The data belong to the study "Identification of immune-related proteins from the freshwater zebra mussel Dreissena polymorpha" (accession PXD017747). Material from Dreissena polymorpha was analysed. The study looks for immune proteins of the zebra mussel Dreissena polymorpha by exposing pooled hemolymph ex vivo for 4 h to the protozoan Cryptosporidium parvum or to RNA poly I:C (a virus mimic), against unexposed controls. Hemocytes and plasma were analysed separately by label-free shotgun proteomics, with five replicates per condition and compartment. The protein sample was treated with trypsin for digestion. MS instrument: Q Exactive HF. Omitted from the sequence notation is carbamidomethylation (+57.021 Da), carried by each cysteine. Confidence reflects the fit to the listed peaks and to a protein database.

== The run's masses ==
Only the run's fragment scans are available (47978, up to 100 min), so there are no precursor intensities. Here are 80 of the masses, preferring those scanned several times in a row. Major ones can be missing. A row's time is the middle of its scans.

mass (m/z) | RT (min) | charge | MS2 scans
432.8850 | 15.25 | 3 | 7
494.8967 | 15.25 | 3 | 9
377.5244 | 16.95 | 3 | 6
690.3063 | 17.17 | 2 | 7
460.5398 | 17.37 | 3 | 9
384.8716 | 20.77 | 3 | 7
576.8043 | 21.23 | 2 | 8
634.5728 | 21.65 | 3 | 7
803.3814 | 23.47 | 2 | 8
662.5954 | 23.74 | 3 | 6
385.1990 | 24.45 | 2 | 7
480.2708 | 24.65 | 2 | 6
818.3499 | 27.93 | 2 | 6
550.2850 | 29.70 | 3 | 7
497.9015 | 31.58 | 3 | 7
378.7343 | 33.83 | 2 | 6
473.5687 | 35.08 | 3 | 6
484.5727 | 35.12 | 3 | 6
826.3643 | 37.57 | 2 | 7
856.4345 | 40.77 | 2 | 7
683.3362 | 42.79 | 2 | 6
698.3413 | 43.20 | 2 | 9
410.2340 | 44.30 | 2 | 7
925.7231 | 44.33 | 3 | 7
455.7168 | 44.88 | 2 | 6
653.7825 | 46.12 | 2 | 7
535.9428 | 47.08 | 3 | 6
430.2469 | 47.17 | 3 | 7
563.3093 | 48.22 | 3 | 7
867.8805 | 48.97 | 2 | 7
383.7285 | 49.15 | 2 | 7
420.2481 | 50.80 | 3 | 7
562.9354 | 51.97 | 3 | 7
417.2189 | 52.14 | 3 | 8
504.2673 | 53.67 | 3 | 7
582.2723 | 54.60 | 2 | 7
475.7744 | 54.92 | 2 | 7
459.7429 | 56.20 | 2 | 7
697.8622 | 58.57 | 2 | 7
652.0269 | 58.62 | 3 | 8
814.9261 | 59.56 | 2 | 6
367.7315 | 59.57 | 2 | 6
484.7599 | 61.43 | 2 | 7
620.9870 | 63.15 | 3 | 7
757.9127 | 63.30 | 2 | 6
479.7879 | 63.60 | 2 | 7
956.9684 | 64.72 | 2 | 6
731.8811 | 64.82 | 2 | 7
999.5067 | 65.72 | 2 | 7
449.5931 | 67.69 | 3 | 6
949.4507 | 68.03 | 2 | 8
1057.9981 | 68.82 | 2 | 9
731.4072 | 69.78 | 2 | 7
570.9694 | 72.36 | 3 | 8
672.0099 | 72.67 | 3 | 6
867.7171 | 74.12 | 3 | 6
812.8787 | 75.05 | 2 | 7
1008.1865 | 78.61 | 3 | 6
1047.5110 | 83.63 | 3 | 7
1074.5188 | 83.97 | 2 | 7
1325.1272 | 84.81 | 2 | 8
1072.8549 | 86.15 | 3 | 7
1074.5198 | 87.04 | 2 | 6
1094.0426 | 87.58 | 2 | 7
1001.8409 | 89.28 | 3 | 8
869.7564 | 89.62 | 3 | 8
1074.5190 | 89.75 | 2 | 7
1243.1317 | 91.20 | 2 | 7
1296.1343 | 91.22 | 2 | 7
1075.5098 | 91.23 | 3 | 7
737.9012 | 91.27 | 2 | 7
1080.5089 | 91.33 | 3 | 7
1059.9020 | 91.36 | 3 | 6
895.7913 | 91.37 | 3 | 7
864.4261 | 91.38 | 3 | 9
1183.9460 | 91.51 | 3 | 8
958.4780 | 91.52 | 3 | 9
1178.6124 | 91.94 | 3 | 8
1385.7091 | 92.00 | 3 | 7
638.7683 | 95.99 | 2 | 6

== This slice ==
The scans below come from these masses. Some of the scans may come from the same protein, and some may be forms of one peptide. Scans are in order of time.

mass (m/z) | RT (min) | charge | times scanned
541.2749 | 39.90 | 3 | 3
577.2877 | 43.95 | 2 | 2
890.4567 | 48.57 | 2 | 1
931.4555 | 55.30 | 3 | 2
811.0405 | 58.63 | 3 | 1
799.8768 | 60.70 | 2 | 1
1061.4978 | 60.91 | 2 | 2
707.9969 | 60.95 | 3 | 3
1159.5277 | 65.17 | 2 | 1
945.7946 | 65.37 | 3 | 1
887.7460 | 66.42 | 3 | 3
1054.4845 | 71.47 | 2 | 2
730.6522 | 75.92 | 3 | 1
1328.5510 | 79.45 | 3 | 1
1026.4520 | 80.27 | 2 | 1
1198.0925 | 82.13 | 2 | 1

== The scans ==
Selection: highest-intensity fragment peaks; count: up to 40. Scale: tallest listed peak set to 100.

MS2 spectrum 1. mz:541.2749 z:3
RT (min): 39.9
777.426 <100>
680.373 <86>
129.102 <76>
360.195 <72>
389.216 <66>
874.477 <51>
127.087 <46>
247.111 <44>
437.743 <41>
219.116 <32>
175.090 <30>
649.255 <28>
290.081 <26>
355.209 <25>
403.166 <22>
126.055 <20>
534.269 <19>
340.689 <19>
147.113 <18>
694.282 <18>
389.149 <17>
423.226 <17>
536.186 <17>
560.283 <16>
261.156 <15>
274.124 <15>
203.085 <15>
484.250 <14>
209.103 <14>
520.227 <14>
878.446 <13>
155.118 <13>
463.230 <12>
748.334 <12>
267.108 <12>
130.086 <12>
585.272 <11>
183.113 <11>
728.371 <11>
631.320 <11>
Interpretation: M[Oxidation]VICEVPPPVEHAK
Reliability: high, 99%
From: Sushi, von Willebrand factor type A, EGF and pentraxin domain-containing protein 1 (DPMN_082738, A0A9D3Y9T2)
Labelled peaks: {"147.113": "y(1)", "355.209": "y(3)", "484.250": "y(4)", "680.373": "y(6)", "340.689": "y(6)^2+", "777.426": "y(7)", "389.216": "y(7)^2+", "874.477": "y(8)", "437.743": "y(8)^2+", "247.111": "b(2)", "360.195": "b(3)", "520.227": "b(4)", "748.334": "b(6)", "129.102": "y(1)-18", "130.086": "y(1)-17", "183.113": "b(2)-64", "585.272": "b(5)-64", "878.446": "b(8)-64", "219.116": "a(2)", "209.103": "int(HA)", "267.108": "int(EH)", "274.124": "int(IC)", "290.081": "int(CE)", "389.149": "int(CEV)", "403.166": "int(ICE)", "423.226": "int(EVPP)", "463.230": "int(PVEH)", "534.269": "int(PVEHA)", "560.283": "int(PPVEH)", "631.320": "int(PPVEHA)"}

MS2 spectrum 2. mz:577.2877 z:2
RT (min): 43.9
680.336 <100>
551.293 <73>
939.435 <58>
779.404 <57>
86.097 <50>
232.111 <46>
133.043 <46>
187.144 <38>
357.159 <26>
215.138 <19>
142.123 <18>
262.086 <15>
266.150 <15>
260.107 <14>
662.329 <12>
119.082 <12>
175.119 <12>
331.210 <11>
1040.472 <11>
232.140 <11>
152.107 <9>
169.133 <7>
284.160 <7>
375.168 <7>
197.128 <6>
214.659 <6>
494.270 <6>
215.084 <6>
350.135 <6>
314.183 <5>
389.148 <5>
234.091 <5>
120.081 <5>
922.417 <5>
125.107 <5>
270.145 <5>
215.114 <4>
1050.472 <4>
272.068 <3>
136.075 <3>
Interpretation: LTCVEGYVGR
Reliability: high, 99%
From: Sushi, von Willebrand factor type A, EGF and pentraxin domain-containing protein 1 (DPMN_082738, A0A9D3Y9T2)
Labelled peaks: {"175.119": "y(1)", "232.140": "y(2)", "331.210": "y(3)", "494.270": "y(4)", "551.293": "y(5)", "680.336": "y(6)", "779.404": "y(7)", "939.435": "y(8)", "1040.472": "y(9)", "215.138": "b(2)", "375.168": "b(3)", "215.114": "y(2)-17", "314.183": "y(3)-17", "662.329": "y(6)-18", "197.128": "b(2)-18", "357.159": "b(3)-18", "187.144": "a(2)", "232.111": "int(CV-28)", "234.091": "int(TC-28)", "260.107": "int(CV)", "262.086": "int(TC)", "350.135": "int(EGY)", "389.148": "int(CVE)", "86.097": "Imm-L/I", "133.043": "Imm-C(cam)", "136.075": "Imm-Y"}

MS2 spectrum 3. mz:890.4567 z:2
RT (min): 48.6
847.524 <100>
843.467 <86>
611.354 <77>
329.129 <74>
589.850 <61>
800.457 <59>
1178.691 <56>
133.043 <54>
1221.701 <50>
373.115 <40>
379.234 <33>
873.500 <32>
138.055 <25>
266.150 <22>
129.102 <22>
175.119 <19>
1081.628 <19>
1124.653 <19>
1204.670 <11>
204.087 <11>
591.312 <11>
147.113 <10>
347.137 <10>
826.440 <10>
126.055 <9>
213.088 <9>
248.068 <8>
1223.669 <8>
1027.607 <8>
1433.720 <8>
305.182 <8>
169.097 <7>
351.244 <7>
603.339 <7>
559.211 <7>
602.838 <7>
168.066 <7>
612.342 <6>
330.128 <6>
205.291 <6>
Interpretation: VSCPDPPAIPNGK[Carbamyl]VSAK
Reliability: very low, 35%
From: Sushi, von Willebrand factor type A, EGF and pentraxin domain-containing protein 1 (DPMN_082738, A0A9D3Y9T2), if the peptide is right
Labelled peaks: {"147.113": "y(1)", "305.182": "y(3)", "843.467": "y(8)", "1027.607": "y(10)", "1124.653": "y(11)", "1221.701": "y(12)", "611.354": "y(12)^2+", "347.137": "b(3)", "559.211": "b(5)", "129.102": "y(1)-18", "826.440": "y(8)-17", "1204.670": "y(12)-17", "602.838": "y(12)-17^2+", "169.097": "b(2)-18", "329.129": "b(3)-18", "266.150": "int(PPA)", "373.115": "int(CPD)", "379.234": "int(PPAI)", "591.312": "int(PDPPAI)", "133.043": "Imm-C(cam)", "603.339": "y(12)-17^2+ isotope"}

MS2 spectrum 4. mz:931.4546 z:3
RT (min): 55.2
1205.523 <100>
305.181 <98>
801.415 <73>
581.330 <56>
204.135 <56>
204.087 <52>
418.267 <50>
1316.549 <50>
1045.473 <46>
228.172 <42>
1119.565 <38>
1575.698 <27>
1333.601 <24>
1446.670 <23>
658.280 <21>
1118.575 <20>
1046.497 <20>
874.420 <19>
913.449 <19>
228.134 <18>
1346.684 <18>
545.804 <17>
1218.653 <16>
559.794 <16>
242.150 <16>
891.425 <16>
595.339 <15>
Interpretation: VKASGNKYGNVVELQCDEGYYLTGK
Reliability: fairly high, 90%
From: Sushi, von Willebrand factor type A, EGF and pentraxin domain-containing protein 1 (DPMN_082738, A0A9D3Y9T2)
Labelled peaks: {"204.135": "y(2)", "305.181": "y(3)", "418.267": "y(4)", "581.330": "y(5)", "801.415": "y(7)", "1045.473": "y(9)", "1205.523": "y(10)", "1446.670": "y(12)", "1575.698": "y(13)", "228.172": "b(2)", "1118.575": "b(11)", "559.794": "b(11)^2+", "1346.684": "b(13)", "1316.549": "y(11)-17", "658.280": "y(11)-18^2+", "242.150": "int(LQ)"}

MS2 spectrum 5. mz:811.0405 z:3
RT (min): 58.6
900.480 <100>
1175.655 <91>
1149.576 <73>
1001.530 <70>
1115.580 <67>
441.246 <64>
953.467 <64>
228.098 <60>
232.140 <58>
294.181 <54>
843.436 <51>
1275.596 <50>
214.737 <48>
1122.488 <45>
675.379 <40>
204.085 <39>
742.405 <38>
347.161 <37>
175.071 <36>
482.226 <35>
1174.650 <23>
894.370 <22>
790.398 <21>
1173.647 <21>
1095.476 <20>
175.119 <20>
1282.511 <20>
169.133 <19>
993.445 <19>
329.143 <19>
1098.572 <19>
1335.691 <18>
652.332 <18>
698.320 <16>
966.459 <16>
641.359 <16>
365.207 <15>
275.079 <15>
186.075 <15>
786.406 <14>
Interpretation: SDFRCEVVECPVYDSLKN[Deamidated]GR
Reliability: high, 98%
From: Sushi, von Willebrand factor type A, EGF and pentraxin domain-containing protein 1 (DPMN_082738, A0A9D3Y9T2)
Labelled peaks: {"175.119": "y(1)", "232.140": "y(2)", "347.161": "y(3)", "675.379": "y(6)", "790.398": "y(7)", "953.467": "y(8)", "1149.576": "y(10)", "894.370": "b(7)", "993.445": "b(8)", "1122.488": "b(9)", "1282.511": "b(10)", "175.071": "a(2)"}

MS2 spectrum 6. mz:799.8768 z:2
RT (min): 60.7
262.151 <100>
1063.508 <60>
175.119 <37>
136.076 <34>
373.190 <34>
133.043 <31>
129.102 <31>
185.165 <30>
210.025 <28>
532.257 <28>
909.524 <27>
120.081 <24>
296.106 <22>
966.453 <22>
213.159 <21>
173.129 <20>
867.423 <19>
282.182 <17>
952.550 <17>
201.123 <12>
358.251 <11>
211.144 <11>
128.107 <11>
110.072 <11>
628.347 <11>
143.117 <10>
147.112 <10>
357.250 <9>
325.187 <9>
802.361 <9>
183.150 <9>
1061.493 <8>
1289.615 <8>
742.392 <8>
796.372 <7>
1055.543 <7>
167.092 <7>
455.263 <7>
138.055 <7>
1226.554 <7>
Interpretation: LVCYPPYVTEN[Deamidated]SR
Reliability: high, 98%
From: Sushi, von Willebrand factor type A, EGF and pentraxin domain-containing protein 1 (DPMN_082738, A0A9D3Y9T2)
Labelled peaks: {"175.119": "y(1)", "262.151": "y(2)", "966.453": "y(8)", "1063.508": "y(9)", "532.257": "y(9)^2+", "213.159": "b(2)", "373.190": "b(3)", "185.165": "a(2)", "173.129": "int(VT-28)", "201.123": "int(VT)", "133.043": "Imm-C(cam)", "136.076": "Imm-Y"}

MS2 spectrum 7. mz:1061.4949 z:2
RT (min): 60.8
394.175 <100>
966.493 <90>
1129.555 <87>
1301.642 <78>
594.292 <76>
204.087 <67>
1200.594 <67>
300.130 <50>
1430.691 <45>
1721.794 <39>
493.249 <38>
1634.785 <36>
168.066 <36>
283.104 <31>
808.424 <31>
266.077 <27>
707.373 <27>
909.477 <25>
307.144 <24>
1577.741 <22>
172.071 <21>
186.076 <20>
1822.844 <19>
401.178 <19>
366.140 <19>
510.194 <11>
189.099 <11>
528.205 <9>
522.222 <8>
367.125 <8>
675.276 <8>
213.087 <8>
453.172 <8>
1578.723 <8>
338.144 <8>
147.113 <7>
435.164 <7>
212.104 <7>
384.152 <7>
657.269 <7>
Interpretation: NGQTSGFETAYGTTLTVSCK
Reliability: high, 99%
From: Sushi, von Willebrand factor type A, EGF and pentraxin domain-containing protein 1 (DPMN_082738, A0A9D3Y9T2)
Labelled peaks: {"147.113": "y(1)", "307.144": "y(2)", "394.175": "y(3)", "493.249": "y(4)", "594.292": "y(5)", "707.373": "y(6)", "808.424": "y(7)", "909.477": "y(8)", "966.493": "y(9)", "1129.555": "y(10)", "1200.594": "y(11)", "1301.642": "y(12)", "1430.691": "y(13)", "1577.741": "y(14)", "1634.785": "y(15)", "1721.794": "y(16)", "1822.844": "y(17)", "172.071": "b(2)", "300.130": "b(3)", "401.178": "b(4)", "283.104": "b(3)-17", "384.152": "b(4)-17", "528.205": "b(6)-17", "675.276": "b(7)-17"}

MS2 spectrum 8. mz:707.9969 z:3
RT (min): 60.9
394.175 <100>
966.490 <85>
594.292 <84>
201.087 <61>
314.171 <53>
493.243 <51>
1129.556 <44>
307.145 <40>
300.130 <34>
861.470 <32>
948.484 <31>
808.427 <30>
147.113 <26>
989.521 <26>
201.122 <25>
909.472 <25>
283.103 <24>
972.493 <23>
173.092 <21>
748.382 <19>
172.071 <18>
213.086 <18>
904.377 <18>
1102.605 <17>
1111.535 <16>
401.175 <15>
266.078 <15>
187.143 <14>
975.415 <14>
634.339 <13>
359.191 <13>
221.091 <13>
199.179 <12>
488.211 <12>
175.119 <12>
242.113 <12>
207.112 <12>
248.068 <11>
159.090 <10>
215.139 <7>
The same neutral mass as scan 7, at another charge and at about the same time. The peaks in common include that scan's y(2), y(3), y(4), y(5), y(7), y(8), y(9) and y(10).
Interpretation: NGQTSGFETAYGTTLTVSCK
Reliability: high, 99%
From: Sushi, von Willebrand factor type A, EGF and pentraxin domain-containing protein 1 (DPMN_082738, A0A9D3Y9T2)
Labelled peaks: {"147.113": "y(1)", "307.145": "y(2)", "394.175": "y(3)", "493.243": "y(4)", "594.292": "y(5)", "808.427": "y(7)", "909.472": "y(8)", "966.490": "y(9)", "1129.556": "y(10)", "172.071": "b(2)", "300.130": "b(3)", "401.175": "b(4)", "488.211": "b(5)", "948.484": "y(9)-18", "1111.535": "y(10)-18", "283.103": "b(3)-17", "904.377": "b(9)-18", "975.415": "b(10)-18", "173.092": "int(TA)", "187.143": "int(TL-28)", "201.122": "int(TV)", "215.139": "int(TL)", "221.091": "int(YG)", "248.068": "int(SC)"}

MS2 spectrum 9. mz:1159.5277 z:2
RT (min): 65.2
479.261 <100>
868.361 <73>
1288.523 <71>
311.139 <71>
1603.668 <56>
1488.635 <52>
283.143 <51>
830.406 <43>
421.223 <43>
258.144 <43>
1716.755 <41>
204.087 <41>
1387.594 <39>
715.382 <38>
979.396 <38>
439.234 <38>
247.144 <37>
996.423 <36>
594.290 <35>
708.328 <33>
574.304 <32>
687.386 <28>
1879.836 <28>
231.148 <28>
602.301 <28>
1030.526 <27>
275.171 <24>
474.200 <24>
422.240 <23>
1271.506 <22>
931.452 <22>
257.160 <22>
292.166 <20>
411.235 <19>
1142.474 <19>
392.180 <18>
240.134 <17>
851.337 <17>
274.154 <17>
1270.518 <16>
Interpretation: KYFYLDTVEYQCNDGFQK
Reliability: high, 99%
From: Sushi, von Willebrand factor type A, EGF and pentraxin domain-containing protein 1 (DPMN_082738, A0A9D3Y9T2)
Labelled peaks: {"275.171": "y(2)", "422.240": "y(3)", "479.261": "y(4)", "594.290": "y(5)", "708.328": "y(6)", "868.361": "y(7)", "996.423": "y(8)", "1288.523": "y(10)", "1387.594": "y(11)", "1488.635": "y(12)", "1603.668": "y(13)", "1716.755": "y(14)", "1879.836": "y(15)", "292.166": "b(2)", "439.234": "b(3)", "602.301": "b(4)", "715.382": "b(5)", "830.406": "b(6)", "931.452": "b(7)", "1030.526": "b(8)", "257.160": "y(2)-18", "258.144": "y(2)-17", "851.337": "y(7)-17", "979.396": "y(8)-17", "1270.518": "y(10)-18", "1271.506": "y(10)-17", "274.154": "b(2)-18", "421.223": "b(3)-18", "411.235": "a(3)", "574.304": "a(4)", "687.386": "a(5)", "283.143": "int(YF-28)", "311.139": "int(YF)", "392.180": "int(YLD)", "474.200": "int(YFY)"}

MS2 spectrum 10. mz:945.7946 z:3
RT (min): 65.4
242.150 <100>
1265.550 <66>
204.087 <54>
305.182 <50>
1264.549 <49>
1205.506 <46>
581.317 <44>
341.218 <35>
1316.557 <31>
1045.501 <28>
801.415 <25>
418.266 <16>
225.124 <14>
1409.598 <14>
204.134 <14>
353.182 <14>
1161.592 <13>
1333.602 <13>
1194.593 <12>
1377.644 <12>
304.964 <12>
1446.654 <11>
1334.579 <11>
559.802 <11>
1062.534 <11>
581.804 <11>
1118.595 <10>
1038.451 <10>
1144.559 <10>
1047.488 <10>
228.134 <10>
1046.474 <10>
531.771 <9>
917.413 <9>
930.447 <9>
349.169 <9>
Interpretation: VKASGNK[Carbamyl]YGNVVELQCDEGYYLTGK
Reliability: very low, 25%
Could also be: VK[Carbamyl]ASGNKYGNVVELQCDEGYYLTGK - very low, 15%
The site of the modification is ambiguous.
From: Sushi, von Willebrand factor type A, EGF and pentraxin domain-containing protein 1 (DPMN_082738, A0A9D3Y9T2), if the peptide is right
Labelled peaks (best match): {"204.134": "y(2)", "305.182": "y(3)", "418.266": "y(4)", "801.415": "y(7)", "930.447": "y(8)", "1205.506": "y(10)", "1446.654": "y(12)", "1062.534": "b(10)", "531.771": "b(10)^2+", "1161.592": "b(11)", "1046.474": "b(19)^2+", "1316.557": "y(11)-17", "1144.559": "b(11)-17"}

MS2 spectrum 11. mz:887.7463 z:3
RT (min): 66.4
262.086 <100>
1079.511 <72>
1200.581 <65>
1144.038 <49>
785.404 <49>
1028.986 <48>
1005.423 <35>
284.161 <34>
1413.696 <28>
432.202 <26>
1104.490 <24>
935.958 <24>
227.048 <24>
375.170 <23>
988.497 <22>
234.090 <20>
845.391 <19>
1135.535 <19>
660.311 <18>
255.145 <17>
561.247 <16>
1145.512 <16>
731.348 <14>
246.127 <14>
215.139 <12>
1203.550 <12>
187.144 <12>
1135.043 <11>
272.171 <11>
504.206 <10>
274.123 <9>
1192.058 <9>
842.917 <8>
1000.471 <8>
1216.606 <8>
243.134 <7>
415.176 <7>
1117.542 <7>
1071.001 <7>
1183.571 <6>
Interpretation: TCLETGEWDRPIVVCNAVECPR
Reliability: high, 99%
From: Sushi, von Willebrand factor type A, EGF and pentraxin domain-containing protein 1 (DPMN_082738, A0A9D3Y9T2)
Labelled peaks: {"272.171": "y(2)", "432.202": "y(3)", "561.247": "y(4)", "660.311": "y(5)", "731.348": "y(6)", "845.391": "y(7)", "1005.423": "y(8)", "1104.490": "y(9)", "1203.550": "y(10)", "1413.696": "y(12)", "785.404": "y(13)^2+", "842.917": "y(14)^2+", "935.958": "y(15)^2+", "1000.471": "y(16)^2+", "1028.986": "y(17)^2+", "1079.511": "y(18)^2+", "1144.038": "y(19)^2+", "1200.581": "y(20)^2+", "262.086": "b(2)", "375.170": "b(3)", "504.206": "b(4)", "255.145": "y(2)-17", "415.176": "y(3)-17", "1071.001": "y(18)-17^2+", "1192.058": "y(20)-17^2+", "234.090": "a(2)", "215.139": "int(LE-28)", "243.134": "int(LE)", "246.127": "int(CL-28)", "274.123": "int(CL)"}

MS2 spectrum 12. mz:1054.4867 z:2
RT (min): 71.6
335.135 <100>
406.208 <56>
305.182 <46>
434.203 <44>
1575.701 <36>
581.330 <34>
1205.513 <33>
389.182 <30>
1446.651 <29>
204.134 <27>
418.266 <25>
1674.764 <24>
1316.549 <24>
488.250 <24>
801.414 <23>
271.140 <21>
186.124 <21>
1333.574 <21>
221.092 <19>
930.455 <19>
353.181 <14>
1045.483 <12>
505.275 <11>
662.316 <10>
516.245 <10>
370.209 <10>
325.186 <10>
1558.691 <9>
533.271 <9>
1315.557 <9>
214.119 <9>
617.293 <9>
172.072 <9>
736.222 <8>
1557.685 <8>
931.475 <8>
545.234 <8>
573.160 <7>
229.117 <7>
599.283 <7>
Compared with scan 4, the neutral mass is about 684.38 Da lighter. The peaks in common include that scan's y(3), y(4), y(5), y(7), y(9), y(10), y(12) and y(13). Moved by the same mass: scan 4's b(11) to 434.203 (b(4) here), b(13) to 662.316 (b(6) here).
Interpretation: YGNVVELQCDEGYYLTGK
Reliability: high, 99%
From: Sushi, von Willebrand factor type A, EGF and pentraxin domain-containing protein 1 (DPMN_082738, A0A9D3Y9T2)
Labelled peaks: {"204.134": "y(2)", "305.182": "y(3)", "418.266": "y(4)", "581.330": "y(5)", "801.414": "y(7)", "930.455": "y(8)", "1045.483": "y(9)", "1205.513": "y(10)", "1333.574": "y(11)", "1446.651": "y(12)", "1575.701": "y(13)", "1674.764": "y(14)", "221.092": "b(2)", "335.135": "b(3)", "434.203": "b(4)", "533.271": "b(5)", "662.316": "b(6)", "186.124": "y(2)-18", "1315.557": "y(11)-18", "1316.549": "y(11)-17", "1557.685": "y(13)-18", "516.245": "b(5)-17", "406.208": "a(4)", "505.275": "a(5)", "172.072": "int(GN)", "214.119": "int(NV)", "229.117": "int(VE)", "271.140": "int(GNV)", "370.209": "int(GNVV)", "1558.691": "y(13)-18 isotope"}

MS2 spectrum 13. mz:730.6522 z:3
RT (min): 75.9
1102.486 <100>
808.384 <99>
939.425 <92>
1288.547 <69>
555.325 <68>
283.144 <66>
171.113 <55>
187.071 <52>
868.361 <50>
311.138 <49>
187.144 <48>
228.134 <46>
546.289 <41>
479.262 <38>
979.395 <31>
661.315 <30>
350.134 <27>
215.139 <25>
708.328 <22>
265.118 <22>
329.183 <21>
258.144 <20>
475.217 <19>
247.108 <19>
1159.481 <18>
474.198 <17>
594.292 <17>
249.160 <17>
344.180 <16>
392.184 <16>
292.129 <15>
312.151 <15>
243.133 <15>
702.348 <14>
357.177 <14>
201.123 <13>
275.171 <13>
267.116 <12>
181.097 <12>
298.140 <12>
Compared with scan 9, this peptide measures about 128.11 Da lighter. The peaks in common include that scan's y(2), y(4), y(5), y(6), y(7) and y(10). Moved by the same mass: that scan's b(4) to 474.198 (b(3) here).
Interpretation: YFYLDTVEYQCNDGFQK
Reliability: high, 99%
From: Sushi, von Willebrand factor type A, EGF and pentraxin domain-containing protein 1 (DPMN_082738, A0A9D3Y9T2)
Labelled peaks: {"275.171": "y(2)", "479.262": "y(4)", "594.292": "y(5)", "708.328": "y(6)", "868.361": "y(7)", "1159.481": "y(9)", "1288.547": "y(10)", "311.138": "b(2)", "474.198": "b(3)", "258.144": "y(2)-17", "979.395": "y(8)-17", "283.144": "a(2)"}

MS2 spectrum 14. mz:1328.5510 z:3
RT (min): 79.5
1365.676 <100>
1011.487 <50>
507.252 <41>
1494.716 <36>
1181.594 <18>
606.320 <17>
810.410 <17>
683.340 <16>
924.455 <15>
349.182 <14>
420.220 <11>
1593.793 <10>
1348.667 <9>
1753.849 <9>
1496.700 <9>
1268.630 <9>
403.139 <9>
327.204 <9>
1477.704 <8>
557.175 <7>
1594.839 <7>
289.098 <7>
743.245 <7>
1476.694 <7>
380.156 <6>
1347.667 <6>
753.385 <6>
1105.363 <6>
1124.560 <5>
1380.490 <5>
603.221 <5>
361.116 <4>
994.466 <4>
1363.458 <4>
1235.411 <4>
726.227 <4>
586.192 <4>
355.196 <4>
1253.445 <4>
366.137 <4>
Interpretation: CGANGNWDDDFQTFCAENQCVEPSGISNGFVSASSR
Reliability: high, 99%
From: Sushi, von Willebrand factor type A, EGF and pentraxin domain-containing protein 1 (DPMN_082738, A0A9D3Y9T2)
Labelled peaks: {"349.182": "y(3)", "420.220": "y(4)", "507.252": "y(5)", "606.320": "y(6)", "753.385": "y(7)", "810.410": "y(8)", "924.455": "y(9)", "1011.487": "y(10)", "1124.560": "y(11)", "1181.594": "y(12)", "1268.630": "y(13)", "1365.676": "y(14)", "683.340": "y(14)^2+", "1494.716": "y(15)", "1593.793": "y(16)", "289.098": "b(3)", "403.139": "b(4)", "1105.363": "b(10)", "1380.490": "b(12)", "994.466": "y(10)-17", "1347.667": "y(14)-18", "1476.694": "y(15)-18", "1477.704": "y(15)-17", "557.175": "b(6)-17", "1235.411": "b(11)-17", "1363.458": "b(12)-17", "355.196": "int(PSGI)", "361.116": "int(CAE)", "1348.667": "y(14)-18 isotope"}

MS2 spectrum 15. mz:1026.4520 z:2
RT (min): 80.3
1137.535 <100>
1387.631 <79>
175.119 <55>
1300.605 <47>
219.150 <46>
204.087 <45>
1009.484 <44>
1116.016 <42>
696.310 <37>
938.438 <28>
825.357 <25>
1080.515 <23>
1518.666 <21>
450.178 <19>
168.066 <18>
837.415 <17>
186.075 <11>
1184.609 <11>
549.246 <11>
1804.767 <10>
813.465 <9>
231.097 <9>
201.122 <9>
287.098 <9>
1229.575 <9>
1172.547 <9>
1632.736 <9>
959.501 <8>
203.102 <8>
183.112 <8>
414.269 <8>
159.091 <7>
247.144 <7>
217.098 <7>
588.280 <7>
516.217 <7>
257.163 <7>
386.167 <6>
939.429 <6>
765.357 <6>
Interpretation: FVGDNMSYGAAIEFVCDR isolated at M+1
Reliability: high, 98%
From: Sushi, von Willebrand factor type A, EGF and pentraxin domain-containing protein 1 (DPMN_082738, A0A9D3Y9T2)
Labelled peaks: {"175.119": "y(1)", "450.178": "y(3)", "549.246": "y(4)", "696.310": "y(5)", "825.357": "y(6)", "938.438": "y(7)", "1009.484": "y(8)", "1080.515": "y(9)", "1137.535": "y(10)", "1300.605": "y(11)", "1387.631": "y(12)", "1518.666": "y(13)", "1804.767": "y(16)", "247.144": "b(2)", "219.150": "a(2)", "287.098": "int(GDN)", "386.167": "int(VGDN)"}

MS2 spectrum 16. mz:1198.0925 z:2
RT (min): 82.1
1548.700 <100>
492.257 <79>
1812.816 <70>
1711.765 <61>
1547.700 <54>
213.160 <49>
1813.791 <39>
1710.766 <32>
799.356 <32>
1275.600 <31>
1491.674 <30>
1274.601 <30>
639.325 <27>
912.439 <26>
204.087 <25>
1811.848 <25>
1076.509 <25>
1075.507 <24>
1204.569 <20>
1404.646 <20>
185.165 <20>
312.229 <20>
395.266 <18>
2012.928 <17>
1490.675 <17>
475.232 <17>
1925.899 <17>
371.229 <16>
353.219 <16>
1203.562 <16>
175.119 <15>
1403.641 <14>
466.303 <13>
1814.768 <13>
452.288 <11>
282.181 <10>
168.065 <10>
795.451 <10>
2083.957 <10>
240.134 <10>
Interpretation: VLVASLTYGSEAQ[Deamidated]YLCFPGYR
Reliability: fairly high, 90%
From: Sushi, von Willebrand factor type A, EGF and pentraxin domain-containing protein 1 (DPMN_082738, A0A9D3Y9T2)
Labelled peaks: {"175.119": "y(1)", "492.257": "y(4)", "639.325": "y(5)", "799.356": "y(6)", "912.439": "y(7)", "1075.507": "y(8)", "1204.569": "y(9)", "1275.600": "y(10)", "1404.646": "y(11)", "1491.674": "y(12)", "1548.700": "y(13)", "1711.765": "y(14)", "1812.816": "y(15)", "1925.899": "y(16)", "2012.928": "y(17)", "2083.957": "y(18)", "213.160": "b(2)", "312.229": "b(3)", "475.232": "y(4)-17", "452.288": "b(5)-18", "185.165": "a(2)", "371.229": "int(LVAS)", "1076.509": "y(8) isotope"}

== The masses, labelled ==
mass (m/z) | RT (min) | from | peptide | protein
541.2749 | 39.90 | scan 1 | M[Oxidation]VICEVPPPVEHAK | Sushi, von Willebrand factor type A, EGF and pentraxin domain-containing protein 1 (A0A9D3Y9T2)
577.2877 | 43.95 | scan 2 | LTCVEGYVGR | Sushi, von Willebrand factor type A, EGF and pentraxin domain-containing protein 1 (A0A9D3Y9T2)
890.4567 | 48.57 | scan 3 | VSCPDPPAIPNGK[Carbamyl]VSAK (only a guess) | Sushi, von Willebrand factor type A, EGF and pentraxin domain-containing protein 1 (A0A9D3Y9T2), if the peptide is right
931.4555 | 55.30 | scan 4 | VKASGNKYGNVVELQCDEGYYLTGK | Sushi, von Willebrand factor type A, EGF and pentraxin domain-containing protein 1 (A0A9D3Y9T2)
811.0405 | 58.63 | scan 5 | SDFRCEVVECPVYDSLKN[Deamidated]GR | Sushi, von Willebrand factor type A, EGF and pentraxin domain-containing protein 1 (A0A9D3Y9T2)
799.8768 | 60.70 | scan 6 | LVCYPPYVTEN[Deamidated]SR | Sushi, von Willebrand factor type A, EGF and pentraxin domain-containing protein 1 (A0A9D3Y9T2)
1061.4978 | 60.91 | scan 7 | NGQTSGFETAYGTTLTVSCK | Sushi, von Willebrand factor type A, EGF and pentraxin domain-containing protein 1 (A0A9D3Y9T2)
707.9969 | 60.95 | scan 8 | NGQTSGFETAYGTTLTVSCK | Sushi, von Willebrand factor type A, EGF and pentraxin domain-containing protein 1 (A0A9D3Y9T2)
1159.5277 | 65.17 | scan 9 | KYFYLDTVEYQCNDGFQK | Sushi, von Willebrand factor type A, EGF and pentraxin domain-containing protein 1 (A0A9D3Y9T2)
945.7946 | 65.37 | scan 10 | VKASGNK[Carbamyl]YGNVVELQCDEGYYLTGK (only a guess) | Sushi, von Willebrand factor type A, EGF and pentraxin domain-containing protein 1 (A0A9D3Y9T2), if the peptide is right
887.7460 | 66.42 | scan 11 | TCLETGEWDRPIVVCNAVECPR | Sushi, von Willebrand factor type A, EGF and pentraxin domain-containing protein 1 (A0A9D3Y9T2)
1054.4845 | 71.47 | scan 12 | YGNVVELQCDEGYYLTGK | Sushi, von Willebrand factor type A, EGF and pentraxin domain-containing protein 1 (A0A9D3Y9T2)
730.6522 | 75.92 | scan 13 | YFYLDTVEYQCNDGFQK | Sushi, von Willebrand factor type A, EGF and pentraxin domain-containing protein 1 (A0A9D3Y9T2)
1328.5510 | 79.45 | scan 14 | CGANGNWDDDFQTFCAENQCVEPSGISNGFVSASSR | Sushi, von Willebrand factor type A, EGF and pentraxin domain-containing protein 1 (A0A9D3Y9T2)
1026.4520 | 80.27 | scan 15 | FVGDNMSYGAAIEFVCDR isolated at M+1 | Sushi, von Willebrand factor type A, EGF and pentraxin domain-containing protein 1 (A0A9D3Y9T2)
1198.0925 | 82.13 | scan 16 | VLVASLTYGSEAQ[Deamidated]YLCFPGYR | Sushi, von Willebrand factor type A, EGF and pentraxin domain-containing protein 1 (A0A9D3Y9T2)

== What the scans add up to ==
- Scans 1, 2, 4, 5, 6, 7, 8, 9, 11, 12, 13, 14, 15 and 16: 13 peptides of Sushi, von Willebrand factor type A, EGF and pentraxin domain-containing protein 1 (DPMN_082738, A0A9D3Y9T2). These scans cover residues 2363-2384, 2389-2408, 2552-2582, 2743-2760, 2814-2823, 2839-2883, 2888-2923, 2962-2975 and 3037-3057 of its 3661 residues. Scans 3 and 10 may belong here too.